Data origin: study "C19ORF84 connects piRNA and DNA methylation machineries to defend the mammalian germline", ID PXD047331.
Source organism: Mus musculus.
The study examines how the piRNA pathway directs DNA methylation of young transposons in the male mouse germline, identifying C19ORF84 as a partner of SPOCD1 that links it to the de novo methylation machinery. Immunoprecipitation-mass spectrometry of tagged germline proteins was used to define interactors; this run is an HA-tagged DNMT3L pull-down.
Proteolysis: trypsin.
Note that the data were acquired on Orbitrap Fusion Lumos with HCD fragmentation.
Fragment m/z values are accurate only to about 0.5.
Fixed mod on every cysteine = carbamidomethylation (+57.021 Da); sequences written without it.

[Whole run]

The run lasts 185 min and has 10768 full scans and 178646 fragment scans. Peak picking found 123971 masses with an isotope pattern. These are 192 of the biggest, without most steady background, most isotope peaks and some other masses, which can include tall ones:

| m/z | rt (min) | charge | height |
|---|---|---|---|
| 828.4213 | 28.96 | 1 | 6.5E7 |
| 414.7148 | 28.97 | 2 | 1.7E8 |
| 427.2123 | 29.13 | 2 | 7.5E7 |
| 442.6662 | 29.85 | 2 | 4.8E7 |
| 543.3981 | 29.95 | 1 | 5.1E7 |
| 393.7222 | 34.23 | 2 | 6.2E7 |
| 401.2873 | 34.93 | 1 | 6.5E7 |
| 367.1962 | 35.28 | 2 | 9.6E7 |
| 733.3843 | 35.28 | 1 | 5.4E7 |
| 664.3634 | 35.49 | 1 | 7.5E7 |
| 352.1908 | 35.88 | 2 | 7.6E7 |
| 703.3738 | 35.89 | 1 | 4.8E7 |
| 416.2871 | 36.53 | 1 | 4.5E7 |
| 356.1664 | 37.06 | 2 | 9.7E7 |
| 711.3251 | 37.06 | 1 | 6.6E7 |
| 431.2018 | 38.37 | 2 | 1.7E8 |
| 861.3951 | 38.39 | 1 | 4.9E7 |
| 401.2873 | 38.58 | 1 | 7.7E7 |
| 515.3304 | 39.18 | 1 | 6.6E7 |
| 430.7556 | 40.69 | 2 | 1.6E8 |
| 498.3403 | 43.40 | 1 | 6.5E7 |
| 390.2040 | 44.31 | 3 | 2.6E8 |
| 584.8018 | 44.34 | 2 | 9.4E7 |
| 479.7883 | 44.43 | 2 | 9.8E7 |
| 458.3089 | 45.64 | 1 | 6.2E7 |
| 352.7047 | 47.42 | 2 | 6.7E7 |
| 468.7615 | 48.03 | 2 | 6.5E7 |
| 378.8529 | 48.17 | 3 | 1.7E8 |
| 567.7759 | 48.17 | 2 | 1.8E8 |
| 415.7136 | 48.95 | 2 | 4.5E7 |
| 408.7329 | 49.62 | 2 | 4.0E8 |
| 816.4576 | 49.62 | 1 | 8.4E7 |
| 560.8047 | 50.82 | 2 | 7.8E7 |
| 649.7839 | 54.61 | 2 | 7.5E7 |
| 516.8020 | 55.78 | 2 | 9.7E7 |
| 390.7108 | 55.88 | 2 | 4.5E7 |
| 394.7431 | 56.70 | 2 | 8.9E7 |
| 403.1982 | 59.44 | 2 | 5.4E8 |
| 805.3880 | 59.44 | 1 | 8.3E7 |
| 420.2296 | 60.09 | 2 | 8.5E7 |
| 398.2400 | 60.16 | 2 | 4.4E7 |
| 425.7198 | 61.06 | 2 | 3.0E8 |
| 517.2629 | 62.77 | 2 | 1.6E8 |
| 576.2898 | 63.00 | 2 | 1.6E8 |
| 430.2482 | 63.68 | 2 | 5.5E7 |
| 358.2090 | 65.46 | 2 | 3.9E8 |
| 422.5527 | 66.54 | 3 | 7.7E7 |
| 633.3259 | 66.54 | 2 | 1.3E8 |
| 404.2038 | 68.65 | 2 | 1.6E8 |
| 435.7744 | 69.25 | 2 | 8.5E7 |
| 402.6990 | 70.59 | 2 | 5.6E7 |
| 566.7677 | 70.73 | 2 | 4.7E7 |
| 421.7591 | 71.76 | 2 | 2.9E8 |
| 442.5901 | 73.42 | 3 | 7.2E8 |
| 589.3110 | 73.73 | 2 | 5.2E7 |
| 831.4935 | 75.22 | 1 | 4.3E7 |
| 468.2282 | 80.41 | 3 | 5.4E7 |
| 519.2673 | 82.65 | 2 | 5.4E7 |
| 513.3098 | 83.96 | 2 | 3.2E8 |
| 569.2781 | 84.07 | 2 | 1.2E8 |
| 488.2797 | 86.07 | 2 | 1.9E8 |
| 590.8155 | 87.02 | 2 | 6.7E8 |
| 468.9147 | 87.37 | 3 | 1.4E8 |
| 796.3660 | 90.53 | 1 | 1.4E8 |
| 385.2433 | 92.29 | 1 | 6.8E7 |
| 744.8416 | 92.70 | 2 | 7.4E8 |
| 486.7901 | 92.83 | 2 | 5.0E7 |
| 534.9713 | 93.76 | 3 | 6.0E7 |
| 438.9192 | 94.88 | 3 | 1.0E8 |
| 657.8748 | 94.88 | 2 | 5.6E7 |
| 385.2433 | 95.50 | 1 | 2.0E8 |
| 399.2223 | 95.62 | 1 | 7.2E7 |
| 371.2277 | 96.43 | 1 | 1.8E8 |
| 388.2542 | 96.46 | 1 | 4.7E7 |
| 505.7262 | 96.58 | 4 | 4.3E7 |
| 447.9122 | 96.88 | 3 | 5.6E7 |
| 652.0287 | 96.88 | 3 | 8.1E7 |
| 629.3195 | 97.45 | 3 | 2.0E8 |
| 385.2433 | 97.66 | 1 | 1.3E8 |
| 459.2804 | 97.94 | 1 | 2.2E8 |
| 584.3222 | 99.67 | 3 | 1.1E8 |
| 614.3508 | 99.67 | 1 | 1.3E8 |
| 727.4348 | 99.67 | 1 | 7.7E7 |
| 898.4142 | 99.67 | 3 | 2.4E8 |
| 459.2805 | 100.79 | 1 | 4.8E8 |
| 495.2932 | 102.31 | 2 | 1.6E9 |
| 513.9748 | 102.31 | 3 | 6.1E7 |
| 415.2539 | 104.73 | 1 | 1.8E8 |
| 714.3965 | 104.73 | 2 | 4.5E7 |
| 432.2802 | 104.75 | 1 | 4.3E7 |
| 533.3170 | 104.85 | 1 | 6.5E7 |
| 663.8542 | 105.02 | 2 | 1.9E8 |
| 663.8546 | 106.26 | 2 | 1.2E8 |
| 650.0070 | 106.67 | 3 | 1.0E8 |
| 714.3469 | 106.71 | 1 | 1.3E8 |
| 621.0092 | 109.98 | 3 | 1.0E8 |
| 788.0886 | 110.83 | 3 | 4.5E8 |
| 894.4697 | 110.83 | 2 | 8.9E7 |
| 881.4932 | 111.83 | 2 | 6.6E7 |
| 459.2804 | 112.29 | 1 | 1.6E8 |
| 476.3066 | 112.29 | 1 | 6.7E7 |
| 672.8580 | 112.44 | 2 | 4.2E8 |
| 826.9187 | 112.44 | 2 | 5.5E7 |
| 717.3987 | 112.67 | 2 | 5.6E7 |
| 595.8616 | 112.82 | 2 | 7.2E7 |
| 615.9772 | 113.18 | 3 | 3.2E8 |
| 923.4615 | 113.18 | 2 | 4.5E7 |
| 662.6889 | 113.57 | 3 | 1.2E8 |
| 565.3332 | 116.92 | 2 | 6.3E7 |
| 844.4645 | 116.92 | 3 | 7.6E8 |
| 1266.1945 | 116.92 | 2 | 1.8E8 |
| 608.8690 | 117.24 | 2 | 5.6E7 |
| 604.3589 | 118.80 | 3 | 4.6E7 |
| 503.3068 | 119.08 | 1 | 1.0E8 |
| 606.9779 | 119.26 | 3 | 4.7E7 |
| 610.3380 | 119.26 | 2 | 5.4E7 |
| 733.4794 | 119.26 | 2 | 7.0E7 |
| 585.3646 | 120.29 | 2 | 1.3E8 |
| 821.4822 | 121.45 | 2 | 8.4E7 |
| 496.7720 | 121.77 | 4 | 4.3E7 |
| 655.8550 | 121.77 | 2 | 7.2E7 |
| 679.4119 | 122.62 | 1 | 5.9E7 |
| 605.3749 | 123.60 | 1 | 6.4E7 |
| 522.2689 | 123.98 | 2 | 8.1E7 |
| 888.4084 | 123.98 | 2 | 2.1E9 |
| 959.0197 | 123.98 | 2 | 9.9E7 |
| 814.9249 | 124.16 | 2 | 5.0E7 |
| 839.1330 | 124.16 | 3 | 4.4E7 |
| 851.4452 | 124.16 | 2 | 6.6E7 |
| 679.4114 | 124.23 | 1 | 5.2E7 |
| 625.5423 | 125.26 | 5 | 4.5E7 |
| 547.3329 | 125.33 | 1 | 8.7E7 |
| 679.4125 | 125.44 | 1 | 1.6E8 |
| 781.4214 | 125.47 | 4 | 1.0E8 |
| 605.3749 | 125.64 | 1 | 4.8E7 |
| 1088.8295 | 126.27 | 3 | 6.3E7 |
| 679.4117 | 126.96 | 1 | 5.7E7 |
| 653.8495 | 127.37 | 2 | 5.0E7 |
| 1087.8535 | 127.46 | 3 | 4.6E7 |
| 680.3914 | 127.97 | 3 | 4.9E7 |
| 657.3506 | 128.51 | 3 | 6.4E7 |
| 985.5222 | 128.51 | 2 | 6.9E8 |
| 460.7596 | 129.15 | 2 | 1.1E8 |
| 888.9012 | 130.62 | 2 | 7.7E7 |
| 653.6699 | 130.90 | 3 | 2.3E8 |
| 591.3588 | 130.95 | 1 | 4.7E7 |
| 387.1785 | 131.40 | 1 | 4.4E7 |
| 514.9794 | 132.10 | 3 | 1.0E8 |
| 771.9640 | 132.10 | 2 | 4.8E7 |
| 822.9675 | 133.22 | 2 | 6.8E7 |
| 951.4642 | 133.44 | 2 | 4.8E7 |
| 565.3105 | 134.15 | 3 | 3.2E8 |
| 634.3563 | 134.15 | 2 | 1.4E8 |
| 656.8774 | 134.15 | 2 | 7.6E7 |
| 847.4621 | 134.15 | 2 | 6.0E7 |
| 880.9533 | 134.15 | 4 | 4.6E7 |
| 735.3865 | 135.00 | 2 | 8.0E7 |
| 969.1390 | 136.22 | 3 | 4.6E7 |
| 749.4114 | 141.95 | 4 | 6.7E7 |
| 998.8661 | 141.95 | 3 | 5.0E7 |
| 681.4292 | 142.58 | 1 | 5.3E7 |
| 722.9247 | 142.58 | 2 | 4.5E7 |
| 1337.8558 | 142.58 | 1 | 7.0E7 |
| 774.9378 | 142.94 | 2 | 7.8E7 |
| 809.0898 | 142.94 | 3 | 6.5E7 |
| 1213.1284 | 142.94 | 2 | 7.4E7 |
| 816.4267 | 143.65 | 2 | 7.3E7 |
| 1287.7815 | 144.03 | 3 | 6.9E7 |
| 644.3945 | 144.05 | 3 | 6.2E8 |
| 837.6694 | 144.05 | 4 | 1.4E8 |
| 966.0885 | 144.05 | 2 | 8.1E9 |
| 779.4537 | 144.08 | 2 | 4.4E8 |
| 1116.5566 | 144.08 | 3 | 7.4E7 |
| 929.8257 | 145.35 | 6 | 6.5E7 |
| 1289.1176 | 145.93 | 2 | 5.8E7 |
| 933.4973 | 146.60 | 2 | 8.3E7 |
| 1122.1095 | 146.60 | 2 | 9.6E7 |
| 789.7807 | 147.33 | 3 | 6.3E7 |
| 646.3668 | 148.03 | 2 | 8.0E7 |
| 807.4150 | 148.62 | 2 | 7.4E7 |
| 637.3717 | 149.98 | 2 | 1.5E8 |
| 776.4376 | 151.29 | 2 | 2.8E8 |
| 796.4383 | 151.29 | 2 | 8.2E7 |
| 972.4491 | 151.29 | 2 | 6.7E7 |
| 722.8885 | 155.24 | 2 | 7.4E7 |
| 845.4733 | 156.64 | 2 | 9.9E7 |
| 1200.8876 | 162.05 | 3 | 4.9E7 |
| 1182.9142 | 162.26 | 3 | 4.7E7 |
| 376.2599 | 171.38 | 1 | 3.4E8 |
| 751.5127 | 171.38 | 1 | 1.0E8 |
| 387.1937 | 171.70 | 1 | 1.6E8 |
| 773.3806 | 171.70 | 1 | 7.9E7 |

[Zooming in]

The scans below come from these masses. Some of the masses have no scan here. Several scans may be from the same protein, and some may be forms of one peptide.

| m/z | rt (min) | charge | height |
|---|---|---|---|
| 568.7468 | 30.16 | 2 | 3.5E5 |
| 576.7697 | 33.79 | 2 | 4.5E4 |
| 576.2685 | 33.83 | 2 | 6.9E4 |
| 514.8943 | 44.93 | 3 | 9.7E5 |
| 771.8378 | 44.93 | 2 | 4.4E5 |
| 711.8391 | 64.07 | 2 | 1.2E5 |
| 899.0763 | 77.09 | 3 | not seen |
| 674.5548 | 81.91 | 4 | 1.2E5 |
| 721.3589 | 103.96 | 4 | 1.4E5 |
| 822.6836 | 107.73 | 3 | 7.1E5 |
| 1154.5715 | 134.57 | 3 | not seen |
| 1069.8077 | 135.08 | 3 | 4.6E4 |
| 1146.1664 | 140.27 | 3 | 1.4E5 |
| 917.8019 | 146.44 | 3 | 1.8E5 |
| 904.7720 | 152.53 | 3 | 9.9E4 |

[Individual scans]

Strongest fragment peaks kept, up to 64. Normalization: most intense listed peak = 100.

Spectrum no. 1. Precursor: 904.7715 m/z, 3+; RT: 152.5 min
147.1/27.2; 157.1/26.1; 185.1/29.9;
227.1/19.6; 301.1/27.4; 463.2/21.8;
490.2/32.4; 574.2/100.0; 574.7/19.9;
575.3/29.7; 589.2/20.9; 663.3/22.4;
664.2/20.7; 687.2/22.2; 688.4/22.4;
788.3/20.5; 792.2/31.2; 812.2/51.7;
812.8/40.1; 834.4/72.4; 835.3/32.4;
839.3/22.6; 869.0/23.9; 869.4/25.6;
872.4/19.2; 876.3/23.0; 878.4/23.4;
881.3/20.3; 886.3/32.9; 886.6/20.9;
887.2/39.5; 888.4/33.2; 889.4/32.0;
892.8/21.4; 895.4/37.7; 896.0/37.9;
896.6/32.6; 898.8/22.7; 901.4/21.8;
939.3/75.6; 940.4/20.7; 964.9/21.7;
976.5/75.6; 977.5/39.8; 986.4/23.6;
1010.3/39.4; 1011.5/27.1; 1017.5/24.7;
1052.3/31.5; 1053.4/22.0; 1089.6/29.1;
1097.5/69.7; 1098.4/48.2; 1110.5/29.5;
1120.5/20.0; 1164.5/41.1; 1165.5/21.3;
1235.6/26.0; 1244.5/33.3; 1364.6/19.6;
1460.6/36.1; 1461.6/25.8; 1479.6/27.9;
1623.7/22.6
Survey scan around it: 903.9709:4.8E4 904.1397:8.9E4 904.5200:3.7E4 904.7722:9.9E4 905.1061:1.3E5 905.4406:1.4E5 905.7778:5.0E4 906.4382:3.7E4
Fragment assignments:
y1-H2O	157.1
y5	574.2
b12++	663.3
b15++	812.2
y7	834.4
y7 iso1	835.3
b16++	869.0
y17++	887.2
b17-H2O++	895.4
p-H2O+++	898.8
b8	939.3
b8 iso1	940.4
y9	976.5
y9 iso1	977.5
b9	1052.3
b9 iso1	1053.4
y10	1089.6
b13-H2O	1364.6
b15	1623.7
Candidates:
* IYNDASCDISADGQLLAAFIPSSQR, 0.90
From: Activating molecule in BECN1-regulated autophagy protein 1 (Ambra1, A2AH22)

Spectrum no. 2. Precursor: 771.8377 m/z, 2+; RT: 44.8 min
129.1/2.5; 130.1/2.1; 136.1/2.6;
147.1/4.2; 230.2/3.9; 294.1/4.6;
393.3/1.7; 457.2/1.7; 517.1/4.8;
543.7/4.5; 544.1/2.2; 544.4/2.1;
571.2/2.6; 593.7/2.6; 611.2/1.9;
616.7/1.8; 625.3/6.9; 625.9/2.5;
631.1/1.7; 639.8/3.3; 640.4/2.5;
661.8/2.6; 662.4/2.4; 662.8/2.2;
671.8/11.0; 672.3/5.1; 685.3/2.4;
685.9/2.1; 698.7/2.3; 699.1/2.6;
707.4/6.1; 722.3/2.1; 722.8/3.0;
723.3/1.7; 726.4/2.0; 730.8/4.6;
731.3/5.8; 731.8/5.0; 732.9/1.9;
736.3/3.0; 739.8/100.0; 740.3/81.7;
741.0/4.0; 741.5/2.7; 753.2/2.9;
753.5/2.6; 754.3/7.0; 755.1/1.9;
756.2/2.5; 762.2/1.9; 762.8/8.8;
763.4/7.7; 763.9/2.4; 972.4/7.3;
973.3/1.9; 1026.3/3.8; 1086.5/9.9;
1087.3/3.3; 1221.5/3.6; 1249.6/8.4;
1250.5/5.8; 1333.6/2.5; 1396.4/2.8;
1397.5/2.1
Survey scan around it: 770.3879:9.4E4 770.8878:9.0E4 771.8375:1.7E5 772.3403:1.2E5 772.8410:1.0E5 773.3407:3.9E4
Fragment assignments:
y1-H2O	129.1
imm(Y)	136.1
y1	147.1
y2	294.1
y3	457.2
b4	517.1
y4	571.2
y11++	671.8
b6	685.3
y12++	736.3
b7	756.2
p-H2O++	762.8
b9	972.4
b9 iso1	973.3
b10	1086.5
a11	1221.5
b11	1249.6
b11 iso1	1250.5
b12	1396.4
b12 iso1	1397.5
Candidates:
* AECRPAASENYM[Oxidation]K, 0.99
From: General transcription factor IIF subunit 2 (Gtf2f2, Q8R0A0)

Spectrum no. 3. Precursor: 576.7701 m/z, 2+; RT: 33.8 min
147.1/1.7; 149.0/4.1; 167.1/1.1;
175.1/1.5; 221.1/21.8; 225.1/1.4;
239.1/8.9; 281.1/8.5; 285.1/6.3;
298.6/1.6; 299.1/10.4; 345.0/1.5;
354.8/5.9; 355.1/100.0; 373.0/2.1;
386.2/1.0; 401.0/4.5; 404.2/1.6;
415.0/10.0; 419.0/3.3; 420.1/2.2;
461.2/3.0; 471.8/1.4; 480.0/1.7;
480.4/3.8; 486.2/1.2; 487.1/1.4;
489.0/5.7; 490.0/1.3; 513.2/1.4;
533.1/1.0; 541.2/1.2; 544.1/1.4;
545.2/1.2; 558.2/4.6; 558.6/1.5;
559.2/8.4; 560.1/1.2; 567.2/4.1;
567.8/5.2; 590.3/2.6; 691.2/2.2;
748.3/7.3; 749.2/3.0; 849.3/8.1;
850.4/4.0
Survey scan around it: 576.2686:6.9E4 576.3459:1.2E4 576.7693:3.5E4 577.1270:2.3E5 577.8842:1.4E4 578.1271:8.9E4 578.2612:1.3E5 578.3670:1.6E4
Fragment assignments:
b3-H2O	285.1
y3-H2O	299.1
p-H2O++	567.2
y6	590.3
y8	748.3
y8 iso1	749.2
y9	849.3
y9 iso1	850.4
Candidates:
* SSQTGTESGAAR isolated at M+1, 0.99
From: Activating molecule in BECN1-regulated autophagy protein 1 (Ambra1, A2AH22)

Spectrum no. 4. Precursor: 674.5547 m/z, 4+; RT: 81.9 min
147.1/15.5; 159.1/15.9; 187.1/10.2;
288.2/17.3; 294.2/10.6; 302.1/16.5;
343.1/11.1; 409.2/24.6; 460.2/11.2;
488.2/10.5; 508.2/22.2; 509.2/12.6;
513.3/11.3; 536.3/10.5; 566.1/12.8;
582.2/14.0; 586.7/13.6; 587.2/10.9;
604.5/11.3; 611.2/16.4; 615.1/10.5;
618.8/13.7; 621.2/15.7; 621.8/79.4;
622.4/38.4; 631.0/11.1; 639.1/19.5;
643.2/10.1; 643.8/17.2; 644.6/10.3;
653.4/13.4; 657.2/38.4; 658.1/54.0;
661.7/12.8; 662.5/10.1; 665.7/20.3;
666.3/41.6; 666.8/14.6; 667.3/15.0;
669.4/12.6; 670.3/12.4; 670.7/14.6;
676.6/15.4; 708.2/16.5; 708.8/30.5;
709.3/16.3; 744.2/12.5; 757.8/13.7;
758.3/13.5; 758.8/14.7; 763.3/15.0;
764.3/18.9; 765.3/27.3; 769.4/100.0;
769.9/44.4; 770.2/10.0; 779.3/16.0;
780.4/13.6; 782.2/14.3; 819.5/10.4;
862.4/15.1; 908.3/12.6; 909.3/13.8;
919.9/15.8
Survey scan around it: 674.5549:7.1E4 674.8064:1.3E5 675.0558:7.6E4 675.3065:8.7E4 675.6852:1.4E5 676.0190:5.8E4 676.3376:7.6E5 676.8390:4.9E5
Fragment assignments:
y1	147.1
imm(W)	159.1
y2	294.2
y3	409.2
y4	508.2
b9++	536.3
y5	621.2
y13++	669.4
b12++	708.8
b13++	757.8
y7	779.3
y8-H2O	862.4
b16++	908.3
Candidates:
* AKHTQESCETWGVN[Deamidated]GETGTLVDM[Oxidation]K, 0.95
From: T-complex protein 1 subunit gamma (Cct3, P80318)

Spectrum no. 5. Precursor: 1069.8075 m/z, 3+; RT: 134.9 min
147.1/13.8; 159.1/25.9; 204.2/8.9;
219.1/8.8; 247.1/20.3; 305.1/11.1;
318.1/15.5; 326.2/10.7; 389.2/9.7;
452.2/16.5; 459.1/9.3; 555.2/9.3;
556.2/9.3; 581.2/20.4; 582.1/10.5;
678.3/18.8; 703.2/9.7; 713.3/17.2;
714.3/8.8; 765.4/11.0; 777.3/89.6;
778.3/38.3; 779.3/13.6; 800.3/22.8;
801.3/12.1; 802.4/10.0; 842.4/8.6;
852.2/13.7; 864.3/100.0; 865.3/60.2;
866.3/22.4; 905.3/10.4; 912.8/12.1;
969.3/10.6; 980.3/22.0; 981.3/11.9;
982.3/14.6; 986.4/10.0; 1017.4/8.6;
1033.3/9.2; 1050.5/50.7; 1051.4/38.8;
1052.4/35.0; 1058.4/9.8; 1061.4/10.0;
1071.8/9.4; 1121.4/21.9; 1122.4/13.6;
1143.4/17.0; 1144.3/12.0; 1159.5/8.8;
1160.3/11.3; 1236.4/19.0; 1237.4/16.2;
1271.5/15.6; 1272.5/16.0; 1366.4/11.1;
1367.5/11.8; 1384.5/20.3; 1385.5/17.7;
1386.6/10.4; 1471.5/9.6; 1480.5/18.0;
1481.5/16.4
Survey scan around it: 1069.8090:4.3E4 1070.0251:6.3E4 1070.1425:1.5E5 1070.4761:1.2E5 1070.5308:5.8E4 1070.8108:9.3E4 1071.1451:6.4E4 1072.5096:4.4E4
Fragment assignments:
y1	147.1
imm(W)	159.1
y2	204.2
a2	219.1
b2	247.1
y3	305.1
b3	318.1
y7++	389.2
y4	452.2
y5	581.2
y5 iso1	582.1
b7	765.4
y7	777.3
y7 iso1	778.3
b15++	800.3
y8	864.3
y8 iso1	865.3
y17++ or b17-H2O++	912.8
y18++	969.3
b9	980.3
b9 iso1	981.3
b18++	986.4
y19++ or y9-NH3	1033.3
y9	1050.5
y9 iso1	1051.4
y10	1121.4
y10 iso1	1122.4
b10	1143.4
b10 iso1	1144.3
y11	1236.4
y11 iso1	1237.4
b11	1271.5
b12-NH3	1367.5
b12	1384.5
b12 iso1	1385.5
y13	1480.5
y13 iso1	1481.5
Candidates:
* VFAWGM[Oxidation]GTNYQLGTGQDEDAWSPVEM[Oxidation]TGK, 0.99
From: Regulator of chromosome condensation (Rcc1, Q8VE37)

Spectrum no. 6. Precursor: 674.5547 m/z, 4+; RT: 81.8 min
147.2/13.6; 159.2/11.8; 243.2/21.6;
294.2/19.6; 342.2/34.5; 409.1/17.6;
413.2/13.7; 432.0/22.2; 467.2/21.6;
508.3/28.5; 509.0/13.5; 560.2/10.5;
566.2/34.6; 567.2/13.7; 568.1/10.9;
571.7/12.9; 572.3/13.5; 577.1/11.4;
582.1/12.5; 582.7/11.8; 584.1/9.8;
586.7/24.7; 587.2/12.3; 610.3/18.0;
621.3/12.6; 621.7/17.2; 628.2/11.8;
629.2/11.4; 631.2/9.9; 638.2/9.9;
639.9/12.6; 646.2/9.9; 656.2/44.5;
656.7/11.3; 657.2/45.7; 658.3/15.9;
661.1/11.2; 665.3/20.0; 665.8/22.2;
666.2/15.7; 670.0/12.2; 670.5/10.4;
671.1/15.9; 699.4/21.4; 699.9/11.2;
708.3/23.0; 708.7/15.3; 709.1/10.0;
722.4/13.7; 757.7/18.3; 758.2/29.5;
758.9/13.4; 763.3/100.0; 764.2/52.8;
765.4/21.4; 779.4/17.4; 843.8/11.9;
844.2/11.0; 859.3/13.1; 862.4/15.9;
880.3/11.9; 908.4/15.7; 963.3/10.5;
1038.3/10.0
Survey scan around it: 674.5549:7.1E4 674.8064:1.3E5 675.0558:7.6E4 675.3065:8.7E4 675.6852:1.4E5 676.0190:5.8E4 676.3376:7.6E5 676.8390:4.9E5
Same precursor as scan 4 and at about the same time. Shared peaks include scan 4's b13++, b16++, y1, y2, y3, y4, y5 and y7.
Fragment assignments:
y1	147.2
imm(W)	159.2
y2	294.2
y3	409.1
y4	508.3
b5	566.2
b5 iso1	567.2
b10++	586.7
y5	621.3
b12++	708.3
y6	722.4
b13++	758.2
b21+++	763.3
y7	779.4
b15++	843.8
y8-H2O	862.4
y8	880.3
b16++	908.4
Candidates:
* AKHTQESCETWGVN[Deamidated]GETGTLVDM[Oxidation]K, 0.70
* AKHTQ[Deamidated]ESCETWGVNGETGTLVDM[Oxidation]K, 0.05
Localization is not certain.
From: T-complex protein 1 subunit gamma (Cct3, P80318), if the peptide is right

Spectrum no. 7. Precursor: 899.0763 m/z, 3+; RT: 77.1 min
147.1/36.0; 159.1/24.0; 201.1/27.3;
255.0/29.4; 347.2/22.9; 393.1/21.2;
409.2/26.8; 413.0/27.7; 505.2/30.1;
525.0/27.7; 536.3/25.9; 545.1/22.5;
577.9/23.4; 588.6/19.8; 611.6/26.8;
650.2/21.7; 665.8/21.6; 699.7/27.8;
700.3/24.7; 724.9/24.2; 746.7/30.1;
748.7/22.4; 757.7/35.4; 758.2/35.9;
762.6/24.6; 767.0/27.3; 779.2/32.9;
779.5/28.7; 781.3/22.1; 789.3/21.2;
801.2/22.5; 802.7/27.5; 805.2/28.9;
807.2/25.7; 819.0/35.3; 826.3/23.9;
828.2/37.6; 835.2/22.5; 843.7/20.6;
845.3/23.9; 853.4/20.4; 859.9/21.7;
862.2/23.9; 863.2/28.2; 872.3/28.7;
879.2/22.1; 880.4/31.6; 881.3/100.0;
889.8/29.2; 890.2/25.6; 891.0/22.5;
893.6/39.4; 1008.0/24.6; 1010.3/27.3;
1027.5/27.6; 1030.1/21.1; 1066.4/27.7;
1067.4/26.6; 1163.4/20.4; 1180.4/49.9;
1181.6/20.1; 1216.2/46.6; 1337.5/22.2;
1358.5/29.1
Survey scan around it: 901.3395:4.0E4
Fragment assignments:
y1	147.1
imm(W)	159.1
y3	409.2
y9++	505.2
b9++	536.3
b13++	758.2
y7	779.2
b22+++	801.2
b15++	843.7
y8	880.4
y10	1066.4
y11-NH3	1163.4
y11	1180.4
y11 iso1	1181.6
b11	1358.5
Candidates:
* AKHTQESCETWGVNGETGTLVDM[Oxidation]K isolated at M+1, 0.75
* AKHTQESCETWGVN[Deamidated]GETGTLVDM[Oxidation]K, 0.10
Either deamidation, or the instrument picked a heavier isotope.
From: T-complex protein 1 subunit gamma (Cct3, P80318)

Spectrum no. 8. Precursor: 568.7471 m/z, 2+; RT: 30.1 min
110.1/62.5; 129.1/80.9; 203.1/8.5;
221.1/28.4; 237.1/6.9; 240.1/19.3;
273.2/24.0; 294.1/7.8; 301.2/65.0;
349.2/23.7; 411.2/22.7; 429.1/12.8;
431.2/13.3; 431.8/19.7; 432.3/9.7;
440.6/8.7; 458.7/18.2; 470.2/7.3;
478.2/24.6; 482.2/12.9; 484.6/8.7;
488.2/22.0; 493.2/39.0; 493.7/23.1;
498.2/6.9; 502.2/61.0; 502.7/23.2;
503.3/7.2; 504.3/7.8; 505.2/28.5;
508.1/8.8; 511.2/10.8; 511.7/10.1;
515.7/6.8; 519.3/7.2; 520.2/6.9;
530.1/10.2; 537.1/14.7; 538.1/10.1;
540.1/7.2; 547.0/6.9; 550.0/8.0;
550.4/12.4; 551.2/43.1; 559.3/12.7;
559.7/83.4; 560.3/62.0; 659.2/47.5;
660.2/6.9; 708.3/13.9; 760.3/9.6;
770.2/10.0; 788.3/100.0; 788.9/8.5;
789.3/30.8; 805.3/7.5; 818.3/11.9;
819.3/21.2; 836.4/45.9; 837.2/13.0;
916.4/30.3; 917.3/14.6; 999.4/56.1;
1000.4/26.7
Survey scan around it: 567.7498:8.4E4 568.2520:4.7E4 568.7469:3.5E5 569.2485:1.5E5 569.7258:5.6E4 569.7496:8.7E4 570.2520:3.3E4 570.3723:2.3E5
Fragment assignments:
y2-H2O	203.1
y2	221.1
a2	273.2
b2	301.2
y3	349.2
b3-H2O	411.2
b3	429.1
b7++	458.7
y4	478.2
b8++ or a4	502.2
b4	530.1
p-H2O++	559.7
b5	659.2
b5 iso1	660.2
y6	708.3
a6	760.3
b6-H2O	770.2
b6	788.3
y7-H2O	818.3
y7-NH3	819.3
y7	836.4
y7 iso1	837.2
b7	916.4
b7 iso1	917.3
y8	999.4
y8 iso1	1000.4
Candidates:
* HYQTEEKSD, 0.99
From: General transcription factor IIF subunit 2 (Gtf2f2, Q8R0A0)

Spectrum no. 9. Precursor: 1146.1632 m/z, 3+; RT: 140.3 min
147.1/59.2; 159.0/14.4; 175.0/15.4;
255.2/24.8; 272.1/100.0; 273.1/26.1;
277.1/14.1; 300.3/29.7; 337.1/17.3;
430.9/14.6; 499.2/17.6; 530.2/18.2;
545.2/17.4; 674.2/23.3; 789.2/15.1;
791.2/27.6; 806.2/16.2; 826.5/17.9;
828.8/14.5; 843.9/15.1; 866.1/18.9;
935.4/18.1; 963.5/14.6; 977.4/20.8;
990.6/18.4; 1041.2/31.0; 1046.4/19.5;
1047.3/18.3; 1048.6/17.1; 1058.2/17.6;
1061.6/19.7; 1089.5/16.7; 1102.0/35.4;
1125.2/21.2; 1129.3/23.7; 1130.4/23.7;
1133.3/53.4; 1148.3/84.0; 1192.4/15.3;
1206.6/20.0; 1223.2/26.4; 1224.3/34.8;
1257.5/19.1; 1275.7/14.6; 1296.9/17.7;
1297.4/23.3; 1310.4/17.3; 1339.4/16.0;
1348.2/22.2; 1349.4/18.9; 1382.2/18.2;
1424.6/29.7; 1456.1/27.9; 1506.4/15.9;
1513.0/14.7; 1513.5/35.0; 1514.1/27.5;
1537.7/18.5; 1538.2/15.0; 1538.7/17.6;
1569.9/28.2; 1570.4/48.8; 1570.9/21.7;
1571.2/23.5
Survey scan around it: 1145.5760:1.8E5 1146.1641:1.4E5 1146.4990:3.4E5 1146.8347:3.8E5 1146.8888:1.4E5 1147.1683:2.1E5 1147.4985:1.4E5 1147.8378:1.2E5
Fragment assignments:
imm(W)	159.0
y1	175.0
a2	272.1
b2	300.3
y5	545.2
y9	990.6
y10	1089.5
y20++	1223.2
b19++	1224.3
y21++	1296.9
y25++	1513.0
Candidates:
* WILDTDTFNEWM[Oxidation]NEEDYEVSDDKSPVSR, 0.90
From: SWI/SNF complex subunit SMARCC2 (Smarcc2, Q6PDG5)

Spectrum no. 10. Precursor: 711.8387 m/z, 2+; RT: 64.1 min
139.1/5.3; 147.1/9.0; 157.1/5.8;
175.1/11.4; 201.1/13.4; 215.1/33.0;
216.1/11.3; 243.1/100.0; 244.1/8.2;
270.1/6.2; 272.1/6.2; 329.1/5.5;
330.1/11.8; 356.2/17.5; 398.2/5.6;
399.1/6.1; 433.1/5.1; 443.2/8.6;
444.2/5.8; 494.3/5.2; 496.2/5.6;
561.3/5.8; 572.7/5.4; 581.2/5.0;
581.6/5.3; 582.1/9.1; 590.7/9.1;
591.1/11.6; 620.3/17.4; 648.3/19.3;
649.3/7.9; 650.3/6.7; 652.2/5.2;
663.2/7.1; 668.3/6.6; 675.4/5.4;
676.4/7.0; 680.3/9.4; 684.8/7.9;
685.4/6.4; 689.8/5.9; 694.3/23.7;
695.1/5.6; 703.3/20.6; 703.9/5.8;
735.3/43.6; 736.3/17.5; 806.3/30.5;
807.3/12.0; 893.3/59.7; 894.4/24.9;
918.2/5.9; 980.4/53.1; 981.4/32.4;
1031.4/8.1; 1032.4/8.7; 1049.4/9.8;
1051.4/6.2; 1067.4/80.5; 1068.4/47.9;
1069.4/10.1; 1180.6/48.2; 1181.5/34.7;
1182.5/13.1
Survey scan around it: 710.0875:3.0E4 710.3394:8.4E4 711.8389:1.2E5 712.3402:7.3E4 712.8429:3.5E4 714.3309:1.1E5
Fragment assignments:
y1-H2O	157.1
y1	175.1
a2	215.1
b2	243.1
b3	356.2
y3	433.1
b4	443.2
y4	561.3
y11++	590.7
y5	648.3
y5 iso1	649.3
y6	735.3
y6 iso1	736.3
y7	806.3
y7 iso1	807.3
y8	893.3
y8 iso1	894.4
y9	980.4
y9 iso1	981.4
y10-H2O	1049.4
y10	1067.4
y10 iso1	1068.4
y11	1180.6
y11 iso1	1181.5
Candidates:
* LELSSSASSQEER, 0.99
From: Activating molecule in BECN1-regulated autophagy protein 1 (Ambra1, A2AH22)

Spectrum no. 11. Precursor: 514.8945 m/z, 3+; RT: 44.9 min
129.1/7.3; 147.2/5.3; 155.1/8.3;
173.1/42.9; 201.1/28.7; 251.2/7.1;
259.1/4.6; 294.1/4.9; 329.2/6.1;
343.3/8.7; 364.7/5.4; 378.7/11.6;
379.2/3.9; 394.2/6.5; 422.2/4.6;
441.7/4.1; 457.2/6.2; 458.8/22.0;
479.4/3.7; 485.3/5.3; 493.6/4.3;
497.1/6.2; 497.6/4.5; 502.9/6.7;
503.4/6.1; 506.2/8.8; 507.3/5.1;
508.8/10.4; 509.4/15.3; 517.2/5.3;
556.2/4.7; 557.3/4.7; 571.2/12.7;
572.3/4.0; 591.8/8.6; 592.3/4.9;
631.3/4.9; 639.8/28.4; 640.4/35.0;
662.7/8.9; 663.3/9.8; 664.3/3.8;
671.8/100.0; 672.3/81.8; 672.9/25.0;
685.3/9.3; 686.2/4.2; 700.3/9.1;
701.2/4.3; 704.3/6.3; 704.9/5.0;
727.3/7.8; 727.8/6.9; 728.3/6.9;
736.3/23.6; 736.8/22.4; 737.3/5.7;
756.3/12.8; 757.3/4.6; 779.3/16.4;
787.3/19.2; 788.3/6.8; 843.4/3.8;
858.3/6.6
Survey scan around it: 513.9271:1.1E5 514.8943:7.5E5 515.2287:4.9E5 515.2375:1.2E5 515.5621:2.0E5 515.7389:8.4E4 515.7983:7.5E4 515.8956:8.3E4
Same neutral mass as scan 2, at another charge and at about the same time. Recurring here: that scan's b6, b7, y1, y2, y3, y4, y11++ and y12++.
Fragment assignments:
y1-H2O	129.1
y1	147.2
a2	173.1
b2	201.1
b4++	259.1
y2	294.1
b6++	343.3
b7++	378.7
y6++	394.2
b8++	422.2
y3	457.2
b4	517.2
y4	571.2
y4 iso1	572.3
y10++	591.8
y11-H2O++	662.7
y11++	671.8
b6	685.3
b6 iso1	686.2
y5	700.3
y5 iso1	701.2
y12++	736.3
b7	756.3
b7 iso1	757.3
y6	787.3
y6 iso1	788.3
b8	843.4
y7	858.3
Candidates:
* AECRPAASENYM[Oxidation]K, 0.99
From: General transcription factor IIF subunit 2 (Gtf2f2, Q8R0A0)

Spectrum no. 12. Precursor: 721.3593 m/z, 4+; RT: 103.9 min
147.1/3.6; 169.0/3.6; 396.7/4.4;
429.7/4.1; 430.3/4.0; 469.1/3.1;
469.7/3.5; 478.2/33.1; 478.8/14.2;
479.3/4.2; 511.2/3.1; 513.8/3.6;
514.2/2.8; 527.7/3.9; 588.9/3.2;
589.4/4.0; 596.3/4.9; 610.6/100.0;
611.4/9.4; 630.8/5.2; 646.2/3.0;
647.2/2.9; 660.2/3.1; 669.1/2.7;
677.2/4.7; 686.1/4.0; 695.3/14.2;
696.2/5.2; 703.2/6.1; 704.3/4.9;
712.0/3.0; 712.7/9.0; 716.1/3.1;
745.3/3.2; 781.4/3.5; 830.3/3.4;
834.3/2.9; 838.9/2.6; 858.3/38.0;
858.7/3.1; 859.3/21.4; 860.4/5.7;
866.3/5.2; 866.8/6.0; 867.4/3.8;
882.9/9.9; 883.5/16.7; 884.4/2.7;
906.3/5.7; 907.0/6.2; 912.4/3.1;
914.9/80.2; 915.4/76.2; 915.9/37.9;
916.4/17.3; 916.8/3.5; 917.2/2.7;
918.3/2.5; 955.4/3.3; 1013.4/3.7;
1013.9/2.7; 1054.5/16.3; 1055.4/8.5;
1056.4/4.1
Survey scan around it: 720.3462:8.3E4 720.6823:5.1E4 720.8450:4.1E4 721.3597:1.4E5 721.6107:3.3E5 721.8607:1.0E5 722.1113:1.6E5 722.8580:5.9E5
Fragment assignments:
y1	147.1
b9++	478.2
b6	596.3
y15+++	610.6
y5	646.2
b7-H2O	677.2
b7	695.3
b7 iso1	696.2
y6	745.3
b8	858.3
y14++	866.3
y15++	914.9
b9	955.4
b10	1054.5
b10 iso1	1055.4
Candidates:
* SNASHVVYPVPGNLEEEEWVRPVM[Oxidation]K, 0.99
From: SWI/SNF complex subunit SMARCC2 (Smarcc2, Q6PDG5)

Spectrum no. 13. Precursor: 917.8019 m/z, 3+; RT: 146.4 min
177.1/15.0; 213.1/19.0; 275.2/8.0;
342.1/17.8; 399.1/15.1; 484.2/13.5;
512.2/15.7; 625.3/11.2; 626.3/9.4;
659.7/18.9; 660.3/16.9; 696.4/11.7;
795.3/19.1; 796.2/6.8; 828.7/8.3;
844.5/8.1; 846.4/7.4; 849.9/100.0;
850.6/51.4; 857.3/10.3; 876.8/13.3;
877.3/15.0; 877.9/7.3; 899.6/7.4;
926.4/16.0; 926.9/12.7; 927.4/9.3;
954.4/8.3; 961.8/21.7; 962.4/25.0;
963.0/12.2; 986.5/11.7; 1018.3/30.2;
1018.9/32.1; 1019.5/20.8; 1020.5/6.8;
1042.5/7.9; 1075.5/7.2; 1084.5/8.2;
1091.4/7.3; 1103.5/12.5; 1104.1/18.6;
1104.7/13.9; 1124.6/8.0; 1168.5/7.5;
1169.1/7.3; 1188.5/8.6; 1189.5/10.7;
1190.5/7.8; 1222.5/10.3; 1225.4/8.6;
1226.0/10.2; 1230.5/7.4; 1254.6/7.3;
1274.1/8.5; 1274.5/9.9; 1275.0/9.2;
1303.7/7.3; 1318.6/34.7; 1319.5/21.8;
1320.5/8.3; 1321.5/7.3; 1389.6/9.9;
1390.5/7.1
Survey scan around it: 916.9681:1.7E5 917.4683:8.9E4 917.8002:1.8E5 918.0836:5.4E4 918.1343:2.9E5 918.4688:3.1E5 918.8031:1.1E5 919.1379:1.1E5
Fragment assignments:
a2	177.1
b4-H2O	399.1
b12++	625.3
y11++	659.7
y14++	795.3
y23+++	849.9
y7	857.3
y15++	877.3
y16++	926.4
y17++	962.4
y18++	1018.9
y19++	1075.5
y9	1084.5
y20++	1104.1
y21++	1168.5
y22++	1226.0
y23++	1274.5
y11	1318.6
y11 iso1	1319.5
y12	1389.6
y12 iso1	1390.5
Candidates:
* GFPDEGILAVYSLAPHNLGEM[Oxidation]LYTK, 0.90
From: Activating molecule in BECN1-regulated autophagy protein 1 (Ambra1, A2AH22)

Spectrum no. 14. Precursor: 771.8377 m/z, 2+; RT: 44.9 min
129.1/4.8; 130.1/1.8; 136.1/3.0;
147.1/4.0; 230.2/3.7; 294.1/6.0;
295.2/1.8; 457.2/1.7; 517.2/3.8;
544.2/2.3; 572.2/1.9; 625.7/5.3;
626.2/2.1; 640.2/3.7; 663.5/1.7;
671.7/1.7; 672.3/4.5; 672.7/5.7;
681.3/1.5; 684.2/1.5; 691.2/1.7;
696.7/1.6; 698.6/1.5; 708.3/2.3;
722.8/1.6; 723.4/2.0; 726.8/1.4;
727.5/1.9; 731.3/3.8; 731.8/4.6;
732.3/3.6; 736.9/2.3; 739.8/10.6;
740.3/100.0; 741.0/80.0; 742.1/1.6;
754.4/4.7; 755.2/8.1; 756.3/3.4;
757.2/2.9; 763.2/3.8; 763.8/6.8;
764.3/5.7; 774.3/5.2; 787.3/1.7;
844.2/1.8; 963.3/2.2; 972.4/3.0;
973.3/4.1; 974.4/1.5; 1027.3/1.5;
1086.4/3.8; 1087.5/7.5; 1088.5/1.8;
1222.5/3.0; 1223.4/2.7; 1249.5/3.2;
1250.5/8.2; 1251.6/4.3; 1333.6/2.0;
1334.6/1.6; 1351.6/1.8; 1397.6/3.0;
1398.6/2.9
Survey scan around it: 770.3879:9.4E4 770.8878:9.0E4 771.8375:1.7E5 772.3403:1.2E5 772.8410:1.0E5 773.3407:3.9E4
Same precursor as scan 2 and at about the same time. Shared peaks include scan 2's b4, b9, b10, b11, y1, y2 and y3.
Fragment assignments:
y1-H2O	129.1
imm(Y)	136.1
y1	147.1
y2	294.1
y3	457.2
b4	517.2
b9	972.4
b10	1086.4
b11	1249.5
Candidates:
* AECRPAASENYM[Oxidation]K, 0.90
From: General transcription factor IIF subunit 2 (Gtf2f2, Q8R0A0)

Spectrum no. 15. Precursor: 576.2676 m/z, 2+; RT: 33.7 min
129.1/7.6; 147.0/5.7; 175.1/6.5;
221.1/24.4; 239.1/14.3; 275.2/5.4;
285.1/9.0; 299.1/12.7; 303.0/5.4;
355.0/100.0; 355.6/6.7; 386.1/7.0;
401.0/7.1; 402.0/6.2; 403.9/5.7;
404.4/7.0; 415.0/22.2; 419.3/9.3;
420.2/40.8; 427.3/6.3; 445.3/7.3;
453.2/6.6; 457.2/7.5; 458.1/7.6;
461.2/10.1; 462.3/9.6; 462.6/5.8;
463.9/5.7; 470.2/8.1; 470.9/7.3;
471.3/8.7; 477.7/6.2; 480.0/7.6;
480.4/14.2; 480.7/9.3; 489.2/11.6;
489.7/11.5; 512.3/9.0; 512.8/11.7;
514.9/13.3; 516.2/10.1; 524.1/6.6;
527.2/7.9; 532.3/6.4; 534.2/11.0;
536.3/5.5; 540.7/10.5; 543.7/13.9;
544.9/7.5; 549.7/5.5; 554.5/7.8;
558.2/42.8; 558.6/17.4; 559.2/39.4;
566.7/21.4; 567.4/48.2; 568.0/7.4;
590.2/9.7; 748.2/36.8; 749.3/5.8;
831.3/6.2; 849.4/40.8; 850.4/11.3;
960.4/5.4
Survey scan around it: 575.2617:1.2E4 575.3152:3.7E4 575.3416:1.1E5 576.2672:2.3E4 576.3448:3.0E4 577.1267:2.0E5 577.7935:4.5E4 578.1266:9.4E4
Fragment assignments:
a2	147.0
a3	275.2
b3-H2O	285.1
y3-H2O	299.1
b3	303.0
b4-H2O	386.1
b5 or y5	461.2
y10-H2O++	480.4
y10++	489.2
a6	534.2
p-H2O++	567.4
y6	590.2
y8	748.2
y8 iso1	749.3
y9-H2O	831.3
y9	849.4
y9 iso1	850.4
Candidates:
* SSQTGTESGAAR, 0.99
From: Activating molecule in BECN1-regulated autophagy protein 1 (Ambra1, A2AH22)

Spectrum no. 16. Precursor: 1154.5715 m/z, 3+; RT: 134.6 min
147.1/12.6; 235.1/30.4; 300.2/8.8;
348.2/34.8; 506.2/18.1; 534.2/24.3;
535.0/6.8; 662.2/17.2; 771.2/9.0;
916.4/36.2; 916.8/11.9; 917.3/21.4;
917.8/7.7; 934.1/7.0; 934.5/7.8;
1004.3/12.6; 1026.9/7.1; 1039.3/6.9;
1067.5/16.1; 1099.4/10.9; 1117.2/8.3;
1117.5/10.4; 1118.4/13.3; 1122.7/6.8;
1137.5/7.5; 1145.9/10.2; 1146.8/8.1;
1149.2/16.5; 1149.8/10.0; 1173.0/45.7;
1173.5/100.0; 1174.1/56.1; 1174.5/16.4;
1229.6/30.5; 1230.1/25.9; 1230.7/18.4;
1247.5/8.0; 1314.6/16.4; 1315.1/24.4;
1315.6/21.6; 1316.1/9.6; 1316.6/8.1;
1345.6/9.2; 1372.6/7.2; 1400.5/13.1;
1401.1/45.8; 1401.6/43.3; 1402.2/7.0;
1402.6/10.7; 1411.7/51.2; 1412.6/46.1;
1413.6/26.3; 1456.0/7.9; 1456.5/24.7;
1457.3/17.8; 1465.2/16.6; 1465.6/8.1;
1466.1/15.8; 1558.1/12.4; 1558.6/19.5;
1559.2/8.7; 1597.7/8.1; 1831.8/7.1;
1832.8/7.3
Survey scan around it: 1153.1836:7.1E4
Fragment assignments:
b2	235.1
b3	348.2
b4	534.2
b5	662.2
y17++	916.8
y27+++	934.5
b9	1004.3
y20++	1067.5
b10	1117.5
b21++	1118.4
y22++	1173.5
y23++	1229.6
y25++	1315.1
y26++	1372.6
y27++	1401.1
y13	1411.7
y13 iso1	1412.6
y29++	1558.1
y15	1597.7
y17	1831.8
y17 iso1	1832.8
Candidates:
* SM[Oxidation]LWQGDGLLPDTAEPHSVPSPTLPSTEDVIR, 0.90
From: ARF GTPase-activating protein GIT2 (Git2, Q9JLQ2)

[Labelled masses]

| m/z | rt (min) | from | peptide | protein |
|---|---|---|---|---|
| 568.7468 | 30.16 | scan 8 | HYQTEEKSD | Gtf2f2 |
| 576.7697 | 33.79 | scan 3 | SSQTGTESGAAR isolated at M+1 | Ambra1 |
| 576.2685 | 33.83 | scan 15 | SSQTGTESGAAR | Ambra1 |
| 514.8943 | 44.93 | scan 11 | AECRPAASENYM[Oxidation]K | Gtf2f2 |
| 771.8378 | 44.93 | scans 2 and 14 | AECRPAASENYM[Oxidation]K | Gtf2f2 |
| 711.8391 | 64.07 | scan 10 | LELSSSASSQEER | Ambra1 |
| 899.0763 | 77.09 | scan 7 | AKHTQESCETWGVNGETGTLVDM[Oxidation]K isolated at M+1 (uncertain) | Cct3 |
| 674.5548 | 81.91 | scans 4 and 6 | AKHTQESCETWGVN[Deamidated]GETGTLVDM[Oxidation]K | Cct3 |
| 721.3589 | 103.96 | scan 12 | SNASHVVYPVPGNLEEEEWVRPVM[Oxidation]K | Smarcc2 |
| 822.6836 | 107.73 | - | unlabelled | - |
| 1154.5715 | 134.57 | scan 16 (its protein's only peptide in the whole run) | SM[Oxidation]LWQGDGLLPDTAEPHSVPSPTLPSTEDVIR | Git2 (rests on one peptide) |
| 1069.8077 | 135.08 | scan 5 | VFAWGM[Oxidation]GTNYQLGTGQDEDAWSPVEM[Oxidation]TGK | Rcc1 |
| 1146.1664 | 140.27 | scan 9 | WILDTDTFNEWM[Oxidation]NEEDYEVSDDKSPVSR | Smarcc2 |
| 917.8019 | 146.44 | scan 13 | GFPDEGILAVYSLAPHNLGEM[Oxidation]LYTK | Ambra1 |
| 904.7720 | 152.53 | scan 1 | IYNDASCDISADGQLLAAFIPSSQR | Ambra1 |

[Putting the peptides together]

- Scans 1, 3, 10, 13 and 15: 4 peptides of Activating molecule in BECN1-regulated autophagy protein 1 (Ambra1, A2AH22). These scans cover residues 633-645, 890-939 and 1192-1203 of its 1300 residues.
- Scans 2, 8, 11 and 14: 2 peptides of General transcription factor IIF subunit 2 (Gtf2f2, Q8R0A0). These scans cover residues 114-126 and 241-249 of its 249 residues.
- Scans 9 and 12: 2 peptides of SWI/SNF complex subunit SMARCC2 (Smarcc2, Q6PDG5). These scans cover residues 172-196 and 241-268 of its 1213 residues.